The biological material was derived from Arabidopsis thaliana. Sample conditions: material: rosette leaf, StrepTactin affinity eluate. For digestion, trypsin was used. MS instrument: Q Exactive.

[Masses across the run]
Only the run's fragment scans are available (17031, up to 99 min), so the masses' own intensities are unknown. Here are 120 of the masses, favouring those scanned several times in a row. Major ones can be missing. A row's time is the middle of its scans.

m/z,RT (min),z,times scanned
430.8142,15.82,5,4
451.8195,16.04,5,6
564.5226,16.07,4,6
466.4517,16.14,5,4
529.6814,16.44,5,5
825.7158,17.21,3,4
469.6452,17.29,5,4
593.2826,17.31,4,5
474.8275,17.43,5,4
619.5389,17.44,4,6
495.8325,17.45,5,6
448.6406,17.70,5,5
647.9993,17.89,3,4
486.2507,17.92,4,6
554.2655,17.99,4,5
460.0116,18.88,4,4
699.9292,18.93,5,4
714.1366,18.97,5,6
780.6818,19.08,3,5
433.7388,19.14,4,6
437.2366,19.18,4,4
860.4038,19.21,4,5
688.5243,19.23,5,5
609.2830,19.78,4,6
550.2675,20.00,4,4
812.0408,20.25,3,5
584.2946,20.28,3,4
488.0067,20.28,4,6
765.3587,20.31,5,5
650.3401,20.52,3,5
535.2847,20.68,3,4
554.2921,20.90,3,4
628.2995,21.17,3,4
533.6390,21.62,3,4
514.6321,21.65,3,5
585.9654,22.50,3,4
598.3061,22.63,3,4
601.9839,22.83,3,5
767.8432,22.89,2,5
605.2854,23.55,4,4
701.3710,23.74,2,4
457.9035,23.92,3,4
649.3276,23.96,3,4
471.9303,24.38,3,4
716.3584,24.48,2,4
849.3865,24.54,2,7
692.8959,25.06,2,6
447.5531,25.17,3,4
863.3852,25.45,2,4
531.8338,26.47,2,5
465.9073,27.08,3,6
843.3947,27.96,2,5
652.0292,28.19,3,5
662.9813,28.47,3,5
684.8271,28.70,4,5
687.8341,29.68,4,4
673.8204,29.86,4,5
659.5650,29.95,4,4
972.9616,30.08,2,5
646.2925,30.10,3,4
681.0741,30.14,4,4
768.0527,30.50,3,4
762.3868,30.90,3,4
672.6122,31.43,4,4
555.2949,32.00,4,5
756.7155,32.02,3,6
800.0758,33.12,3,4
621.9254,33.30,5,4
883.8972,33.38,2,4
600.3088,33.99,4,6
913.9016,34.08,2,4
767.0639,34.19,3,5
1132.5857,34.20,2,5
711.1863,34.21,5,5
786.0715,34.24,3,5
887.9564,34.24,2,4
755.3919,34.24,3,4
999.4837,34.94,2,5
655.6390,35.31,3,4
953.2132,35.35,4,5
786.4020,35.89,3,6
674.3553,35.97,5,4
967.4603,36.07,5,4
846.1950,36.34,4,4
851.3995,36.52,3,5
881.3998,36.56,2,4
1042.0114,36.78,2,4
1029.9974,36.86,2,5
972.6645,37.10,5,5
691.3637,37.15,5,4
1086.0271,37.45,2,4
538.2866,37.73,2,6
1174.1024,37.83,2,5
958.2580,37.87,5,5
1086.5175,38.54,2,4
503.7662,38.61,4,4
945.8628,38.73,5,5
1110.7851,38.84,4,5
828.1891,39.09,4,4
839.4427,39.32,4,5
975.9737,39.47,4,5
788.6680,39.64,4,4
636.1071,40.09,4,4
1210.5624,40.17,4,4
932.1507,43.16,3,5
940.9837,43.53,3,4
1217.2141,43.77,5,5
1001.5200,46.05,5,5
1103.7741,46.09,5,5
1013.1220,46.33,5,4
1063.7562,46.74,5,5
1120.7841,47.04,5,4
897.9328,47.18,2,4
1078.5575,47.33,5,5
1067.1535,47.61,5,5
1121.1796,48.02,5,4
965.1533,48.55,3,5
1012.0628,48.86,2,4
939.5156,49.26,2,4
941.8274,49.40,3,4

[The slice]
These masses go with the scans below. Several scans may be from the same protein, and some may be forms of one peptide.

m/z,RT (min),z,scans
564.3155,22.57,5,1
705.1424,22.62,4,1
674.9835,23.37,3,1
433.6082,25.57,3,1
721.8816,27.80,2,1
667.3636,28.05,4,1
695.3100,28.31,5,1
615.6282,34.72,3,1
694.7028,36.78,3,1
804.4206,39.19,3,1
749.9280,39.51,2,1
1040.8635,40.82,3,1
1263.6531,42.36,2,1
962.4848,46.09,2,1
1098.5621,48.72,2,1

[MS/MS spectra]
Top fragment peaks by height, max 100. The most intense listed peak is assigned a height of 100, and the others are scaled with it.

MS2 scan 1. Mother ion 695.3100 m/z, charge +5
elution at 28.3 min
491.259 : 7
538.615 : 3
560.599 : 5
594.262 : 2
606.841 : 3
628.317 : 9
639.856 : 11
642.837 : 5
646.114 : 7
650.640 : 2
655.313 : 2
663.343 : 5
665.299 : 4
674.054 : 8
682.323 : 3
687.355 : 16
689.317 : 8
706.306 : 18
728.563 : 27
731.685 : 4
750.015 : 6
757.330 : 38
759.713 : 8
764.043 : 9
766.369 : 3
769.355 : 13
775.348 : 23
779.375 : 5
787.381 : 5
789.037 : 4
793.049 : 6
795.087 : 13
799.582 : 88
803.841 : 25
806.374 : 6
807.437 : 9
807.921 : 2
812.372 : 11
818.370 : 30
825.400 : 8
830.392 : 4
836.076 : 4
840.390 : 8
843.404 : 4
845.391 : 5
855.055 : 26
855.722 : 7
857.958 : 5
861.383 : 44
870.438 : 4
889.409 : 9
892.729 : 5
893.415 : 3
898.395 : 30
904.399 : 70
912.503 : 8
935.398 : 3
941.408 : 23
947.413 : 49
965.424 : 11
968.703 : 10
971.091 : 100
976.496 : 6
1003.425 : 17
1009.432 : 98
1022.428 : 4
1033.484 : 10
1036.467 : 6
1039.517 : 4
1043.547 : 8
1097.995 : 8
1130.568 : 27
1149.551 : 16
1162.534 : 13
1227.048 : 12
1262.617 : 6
Proposed peptide: FLWDAEEEEEEEKEERHEEELEHQTSR [secure]
Annotated peaks: y4 = 491.259, y5 +H = 628.317, y7 +LE = 870.438, y13++ = 840.390, y13+++ = 560.599, y16++ +EKE = 1033.484, y16+++ = 689.317, y17++ +E = 1097.995, y18++ +E = 1162.534, y18+++ = 775.348, y19++ +E = 1227.048, y19+++ = 818.370, y20+++ +E = 861.383, y21+++ +E = 904.399, y22+++ +E = 947.413, y23+++ +A = 971.091, y24+++ +D = 1009.432

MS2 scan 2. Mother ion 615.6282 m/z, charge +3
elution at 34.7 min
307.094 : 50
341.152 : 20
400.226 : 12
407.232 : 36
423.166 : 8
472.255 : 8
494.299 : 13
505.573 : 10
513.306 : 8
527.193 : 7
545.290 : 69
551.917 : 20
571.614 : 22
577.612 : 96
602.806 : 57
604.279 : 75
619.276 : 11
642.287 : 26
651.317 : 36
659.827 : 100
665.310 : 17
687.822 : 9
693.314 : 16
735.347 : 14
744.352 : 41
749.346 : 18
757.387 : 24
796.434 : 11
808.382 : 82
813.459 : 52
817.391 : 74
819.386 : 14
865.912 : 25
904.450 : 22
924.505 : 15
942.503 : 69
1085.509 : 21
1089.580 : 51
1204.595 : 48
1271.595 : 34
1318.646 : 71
Proposed peptide: NPEWNDFEYRFISK [secure]
Annotated peaks: y4 = 494.299, y6 +YR = 813.459, y6++ = 407.232, y7 +E = 942.503, y8 +F = 1089.580, y8++ = 545.290, y9 +D = 1204.595, y9++ = 602.806, y10 +N = 1318.646, y10++ = 659.827, y12++ +EW = 817.391, y13++ +P = 865.912, y13+++ = 577.612, b3 +NPE = 341.152, y6-NH3 = 796.434, y7-H2O = 924.505, y10-NH3++ = 651.317, y11-NH3++ = 744.352, y12-H2O++ = 808.382

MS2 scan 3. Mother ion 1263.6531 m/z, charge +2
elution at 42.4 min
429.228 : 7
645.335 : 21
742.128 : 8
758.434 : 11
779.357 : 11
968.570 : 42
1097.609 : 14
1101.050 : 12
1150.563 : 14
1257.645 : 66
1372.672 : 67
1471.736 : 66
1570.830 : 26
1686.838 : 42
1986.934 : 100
Proposed peptide: LIVTLDGEDVVDC(cam)EPILGYLHR [secure]
Annotated peaks: y6 = 758.434, y8 +PI = 968.570, y9 +E = 1097.609, y10 +C(cam) = 1257.645, y11 +D = 1372.672, y12 +V = 1471.736, y13 +V = 1570.830, y17 = 1986.934, y19++ +TL = 1101.050, y20++ +V = 1150.563

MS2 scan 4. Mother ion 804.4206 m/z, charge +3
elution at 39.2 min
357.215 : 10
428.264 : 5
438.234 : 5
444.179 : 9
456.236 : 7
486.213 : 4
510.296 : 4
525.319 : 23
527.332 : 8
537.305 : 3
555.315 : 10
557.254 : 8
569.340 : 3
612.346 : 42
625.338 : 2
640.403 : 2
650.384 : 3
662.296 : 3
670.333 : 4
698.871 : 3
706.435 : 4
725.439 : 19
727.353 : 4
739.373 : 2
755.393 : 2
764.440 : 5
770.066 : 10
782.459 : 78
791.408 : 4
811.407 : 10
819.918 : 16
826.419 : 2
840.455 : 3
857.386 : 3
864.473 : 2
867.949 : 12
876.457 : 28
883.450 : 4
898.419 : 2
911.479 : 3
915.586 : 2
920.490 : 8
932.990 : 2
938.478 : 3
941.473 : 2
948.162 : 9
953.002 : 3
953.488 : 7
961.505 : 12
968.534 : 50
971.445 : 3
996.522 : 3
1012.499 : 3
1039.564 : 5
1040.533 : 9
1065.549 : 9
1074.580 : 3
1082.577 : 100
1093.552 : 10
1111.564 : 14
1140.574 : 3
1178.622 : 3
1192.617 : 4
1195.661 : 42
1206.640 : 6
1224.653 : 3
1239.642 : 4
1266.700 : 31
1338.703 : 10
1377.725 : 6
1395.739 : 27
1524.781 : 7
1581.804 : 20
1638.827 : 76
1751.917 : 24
Proposed peptide: unidentified

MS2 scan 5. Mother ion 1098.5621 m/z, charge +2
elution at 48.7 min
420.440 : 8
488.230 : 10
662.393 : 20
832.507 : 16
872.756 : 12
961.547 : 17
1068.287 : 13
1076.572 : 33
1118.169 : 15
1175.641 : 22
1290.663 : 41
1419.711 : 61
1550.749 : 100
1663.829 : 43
Proposed peptide: FLSGGALMEDVDEGIGFGLIR [probable]
Annotated peaks: y6 = 662.393, y8 +GI = 832.507, y9 +E = 961.547, y10 +D = 1076.572, y11 +V = 1175.641, y12 +D = 1290.663, y13 +E = 1419.711, y14 +M = 1550.749, y15 +L = 1663.829

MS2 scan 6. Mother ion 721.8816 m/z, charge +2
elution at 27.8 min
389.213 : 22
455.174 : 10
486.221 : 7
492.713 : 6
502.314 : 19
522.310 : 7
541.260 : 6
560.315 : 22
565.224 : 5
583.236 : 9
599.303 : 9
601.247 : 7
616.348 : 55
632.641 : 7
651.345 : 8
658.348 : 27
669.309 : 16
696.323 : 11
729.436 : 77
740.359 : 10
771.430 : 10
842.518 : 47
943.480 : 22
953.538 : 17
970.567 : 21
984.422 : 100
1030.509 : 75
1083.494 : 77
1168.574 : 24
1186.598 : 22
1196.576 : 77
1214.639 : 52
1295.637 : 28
Proposed peptide: EVDEQILNIQNK [secure]
Annotated peaks: y3 +QNK = 389.213, y5 +NI = 616.348, y6 +L = 729.436, y7 +I = 842.518, y8 +Q = 970.567, y10 +DE = 1214.639, b5 = 601.247, y5-NH3 = 599.303, y8-NH3 = 953.538, b4-H2O = 455.174, b5-H2O = 583.236, b6-H2O = 696.323, int. DEQI = 486.221

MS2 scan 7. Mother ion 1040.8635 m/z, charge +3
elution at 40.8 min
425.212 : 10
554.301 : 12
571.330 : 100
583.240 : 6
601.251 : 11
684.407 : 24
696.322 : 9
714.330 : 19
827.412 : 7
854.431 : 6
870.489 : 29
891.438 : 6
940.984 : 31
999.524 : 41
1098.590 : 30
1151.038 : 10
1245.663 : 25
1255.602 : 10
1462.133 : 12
Proposed peptide: EVDEQILNIQNKNSSYFVEWIPNNVK [probable]
Annotated peaks: y5 = 571.330, y6 +I = 684.407, y7 +W = 870.489, y8 +E = 999.524, y9 +V = 1098.590, y10 +F = 1245.663, b5 = 601.251, b6 +I = 714.330, b7 +L = 827.412, y5-NH3 = 554.301, b5-H2O = 583.240, b6-H2O = 696.322, int. PNNV = 425.212

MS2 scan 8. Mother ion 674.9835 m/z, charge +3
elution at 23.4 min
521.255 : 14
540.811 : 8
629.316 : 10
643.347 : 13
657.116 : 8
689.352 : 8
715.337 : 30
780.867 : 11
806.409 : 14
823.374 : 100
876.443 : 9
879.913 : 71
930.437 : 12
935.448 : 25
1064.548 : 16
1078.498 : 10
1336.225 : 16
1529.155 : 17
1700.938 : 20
Proposed peptide: YTISEGDGHKEWVSC(cam)VR [secure]
Annotated peaks: y4 = 521.255, y6 +WV = 806.409, y7 +E = 935.448, y10++ +GHK = 629.316, y12++ +GD = 715.337, y14++ +SE = 823.374, y15++ +I = 879.913, y16++ +T = 930.437

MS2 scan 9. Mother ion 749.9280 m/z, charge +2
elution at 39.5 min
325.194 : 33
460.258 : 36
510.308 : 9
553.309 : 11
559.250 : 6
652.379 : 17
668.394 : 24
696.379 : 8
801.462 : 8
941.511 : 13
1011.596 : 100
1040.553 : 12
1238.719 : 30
Proposed peptide: YPGGLPLGWVVVNK [probable]
Annotated peaks: y7 = 801.462, y9 +PL = 1011.596, y12 +GGL = 1238.719, y13++ +P = 668.394, b10 = 1040.553, int. PLGWV = 553.309, int. PLGWVV = 652.379

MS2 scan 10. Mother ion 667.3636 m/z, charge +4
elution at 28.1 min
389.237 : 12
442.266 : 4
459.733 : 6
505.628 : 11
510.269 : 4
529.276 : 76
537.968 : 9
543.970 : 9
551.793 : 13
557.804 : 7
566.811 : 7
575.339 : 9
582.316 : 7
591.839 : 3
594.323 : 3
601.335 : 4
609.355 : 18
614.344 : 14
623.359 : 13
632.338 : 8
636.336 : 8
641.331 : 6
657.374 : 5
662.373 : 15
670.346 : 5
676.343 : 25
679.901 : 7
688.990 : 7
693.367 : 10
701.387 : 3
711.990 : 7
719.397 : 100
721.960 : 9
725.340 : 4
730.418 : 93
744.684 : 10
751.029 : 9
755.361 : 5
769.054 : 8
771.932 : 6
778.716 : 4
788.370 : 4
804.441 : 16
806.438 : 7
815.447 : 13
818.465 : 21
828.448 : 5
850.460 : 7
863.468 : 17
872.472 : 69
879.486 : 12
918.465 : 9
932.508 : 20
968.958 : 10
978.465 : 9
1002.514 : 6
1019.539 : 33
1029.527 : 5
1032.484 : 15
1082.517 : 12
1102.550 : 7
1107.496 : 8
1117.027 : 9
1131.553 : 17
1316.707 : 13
Proposed peptide: unidentified

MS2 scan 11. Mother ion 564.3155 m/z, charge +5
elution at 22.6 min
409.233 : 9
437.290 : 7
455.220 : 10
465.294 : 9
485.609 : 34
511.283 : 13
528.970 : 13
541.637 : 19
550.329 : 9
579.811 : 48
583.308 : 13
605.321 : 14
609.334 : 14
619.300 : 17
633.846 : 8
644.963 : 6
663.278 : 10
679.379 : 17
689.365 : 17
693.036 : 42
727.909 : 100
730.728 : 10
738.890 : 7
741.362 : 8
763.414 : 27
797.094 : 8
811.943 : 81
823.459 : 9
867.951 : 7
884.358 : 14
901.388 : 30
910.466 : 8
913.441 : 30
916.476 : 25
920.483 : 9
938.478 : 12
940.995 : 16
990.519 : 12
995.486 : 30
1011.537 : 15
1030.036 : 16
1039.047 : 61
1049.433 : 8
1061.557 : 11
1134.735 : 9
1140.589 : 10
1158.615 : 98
Proposed peptide: ALTVVEKPVEEPAPAKPASASLDRDVK [probable]
Annotated peaks: y9 = 990.519, y10 +A = 1061.557, y11 +P = 1158.615, y11++ = 579.811, y13++ +AK = 679.379, y14++ +P = 727.909, y14+++ = 485.609, y15++ +A = 763.414, y16++ +P = 811.943, y16+++ = 541.637, y18++ +EE = 940.995, y20++ +PV = 1039.047, y20+++ = 693.036, y11-H2O = 1140.589, y17-NH3++ = 867.951, y20-H2O++ = 1030.036

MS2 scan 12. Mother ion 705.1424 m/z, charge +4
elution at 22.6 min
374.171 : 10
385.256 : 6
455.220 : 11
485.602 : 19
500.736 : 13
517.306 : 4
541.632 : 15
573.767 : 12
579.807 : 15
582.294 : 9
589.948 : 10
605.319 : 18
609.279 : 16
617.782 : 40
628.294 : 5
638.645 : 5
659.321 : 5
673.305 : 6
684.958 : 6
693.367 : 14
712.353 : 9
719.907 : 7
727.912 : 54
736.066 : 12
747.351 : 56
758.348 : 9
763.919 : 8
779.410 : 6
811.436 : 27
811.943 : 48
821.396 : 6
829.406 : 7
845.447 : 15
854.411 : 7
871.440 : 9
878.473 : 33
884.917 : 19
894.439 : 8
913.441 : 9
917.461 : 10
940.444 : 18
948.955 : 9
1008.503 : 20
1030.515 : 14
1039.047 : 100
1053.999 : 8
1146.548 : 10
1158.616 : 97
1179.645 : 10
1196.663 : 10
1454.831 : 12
The same neutral mass as scan 11, in a different charge state and at about the same time. Shared peaks include scan 11's y11, y11++, y14+++, y16++, y16+++ and y20++.
Proposed peptide: ALTVVEKPVEEPAPAKPASASLDRDVK [uncertain]
Annotated peaks: y4 = 517.306, y11 = 1158.616, y11++ = 579.807, y14+++ +PAK = 485.602, y16++ +PA = 811.943, y16+++ = 541.632, y20++ = 1039.047, y25+++ = 878.473

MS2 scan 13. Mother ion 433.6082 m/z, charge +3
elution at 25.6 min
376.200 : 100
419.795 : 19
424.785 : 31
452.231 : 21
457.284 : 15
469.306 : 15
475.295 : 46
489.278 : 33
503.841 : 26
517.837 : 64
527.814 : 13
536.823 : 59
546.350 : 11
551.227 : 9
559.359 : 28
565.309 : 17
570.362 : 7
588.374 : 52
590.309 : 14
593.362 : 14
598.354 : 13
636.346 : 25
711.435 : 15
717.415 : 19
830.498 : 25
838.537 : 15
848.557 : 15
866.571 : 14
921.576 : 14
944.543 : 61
Proposed peptide: IIKNLELLQSK [secure]
Annotated peaks: y4 = 475.295, y5 +L = 588.374, y6 +E = 717.415, y7 +L = 830.498, y8 +N = 944.543, y9++ +K = 536.823, y10++ +I = 593.362, b4 = 469.306, b6 +LE = 711.435, y4-H2O = 457.284, y5-H2O = 570.362, y9-H2O++ = 527.814

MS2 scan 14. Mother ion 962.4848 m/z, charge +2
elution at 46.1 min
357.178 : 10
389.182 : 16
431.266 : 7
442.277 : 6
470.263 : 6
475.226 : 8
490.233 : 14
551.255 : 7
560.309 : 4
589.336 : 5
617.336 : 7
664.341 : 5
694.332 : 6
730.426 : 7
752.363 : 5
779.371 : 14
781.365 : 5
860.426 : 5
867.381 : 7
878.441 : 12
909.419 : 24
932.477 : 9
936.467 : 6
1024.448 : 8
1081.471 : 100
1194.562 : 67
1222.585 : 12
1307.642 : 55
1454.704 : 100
Proposed peptide: GELGIFLIGDQSGFPW(diox)R [probable]
Annotated peaks: y3 +PW(diox)R = 490.233, y5 +GF = 694.332, y6 +S = 781.365, y7 +Q = 909.419, y8 +D = 1024.448, y9 +G = 1081.471, y10 +I = 1194.562, y11 +L = 1307.642, y12 +F = 1454.704, b4 = 357.178, b5 +I = 470.263, b6 +F = 617.336, b7 +L = 730.426, a6 = 589.336, int. SGFP = 389.182, int. LGIF = 431.266

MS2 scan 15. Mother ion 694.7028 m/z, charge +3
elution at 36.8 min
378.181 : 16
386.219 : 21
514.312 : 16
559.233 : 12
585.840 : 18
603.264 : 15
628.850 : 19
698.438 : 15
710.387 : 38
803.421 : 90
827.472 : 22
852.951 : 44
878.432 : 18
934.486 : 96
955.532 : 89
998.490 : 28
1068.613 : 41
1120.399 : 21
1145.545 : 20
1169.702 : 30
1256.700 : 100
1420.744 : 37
Proposed peptide: TIYVDAYSTIQEAIKNPR [secure]
Annotated peaks: y3 +NPR = 386.219, y4 +K = 514.312, y6 +AI = 698.438, y7 +E = 827.472, y8 +Q = 955.532, y9 +I = 1068.613, y11 +ST = 1256.700, y11++ = 628.850, y12++ +Y = 710.387, y14++ +DA = 803.421, y15++ +V = 852.951, y16++ +Y = 934.486

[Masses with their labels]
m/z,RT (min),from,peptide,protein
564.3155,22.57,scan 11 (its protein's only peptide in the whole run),ALTVVEKPVEEPAPAKPASASLDRDVK,At3g61260 (rests on one peptide)
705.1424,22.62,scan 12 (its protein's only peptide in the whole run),ALTVVEKPVEEPAPAKPASASLDRDVK (uncertain),"At3g61260, if the peptide is right (rests on one peptide)"
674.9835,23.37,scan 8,YTISEGDGHKEWVSC(cam)VR,RACK1C
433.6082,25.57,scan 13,IIKNLELLQSK,At5g45950
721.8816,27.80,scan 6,EVDEQILNIQNK,TUBB5
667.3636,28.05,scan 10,no label,-
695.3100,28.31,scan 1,FLWDAEEEEEEEKEERHEEELEHQTSR,Tetratricopeptide repeat (TPR)-like superfamily protein (F4K464)
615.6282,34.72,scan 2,NPEWNDFEYRFISK,ndhH
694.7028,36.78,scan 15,TIYVDAYSTIQEAIKNPR,At5g45950
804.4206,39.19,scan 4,no label,-
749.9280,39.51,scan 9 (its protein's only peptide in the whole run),YPGGLPLGWVVVNK,TBL40 (rests on one peptide)
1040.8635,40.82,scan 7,EVDEQILNIQNKNSSYFVEWIPNNVK,TUBB5
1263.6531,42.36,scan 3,LIVTLDGEDVVDC(cam)EPILGYLHR,ndhH
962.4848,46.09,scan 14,GELGIFLIGDQSGFPW(diox)R,ndhH
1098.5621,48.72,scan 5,FLSGGALMEDVDEGIGFGLIR,Tetratricopeptide repeat (TPR)-like superfamily protein (F4K464)

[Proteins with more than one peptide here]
- Scans 1 and 5: 2 peptides of Tetratricopeptide repeat (TPR)-like superfamily protein (At5g20190, F4K464). These scans cover residues 88-108 and 250-276 of its 290 residues.
- Scans 2, 3 and 14: 3 peptides of NAD(P)H-quinone oxidoreductase subunit H, chloroplastic (ndhH, P56753). These scans cover residues 28-49, 300-313 and 335-351 of its 393 residues.
- Scans 6 and 7: 2 peptides of Tubulin beta-5 chain (TUBB5, P29513). These scans cover residues 326-351 of its 449 residues.
- Scans 13 and 15: 2 peptides of GDSL esterase/lipase At5g45950 (At5g45950, Q9FJ41). These scans cover residues 260-270 and 275-292 of its 357 residues.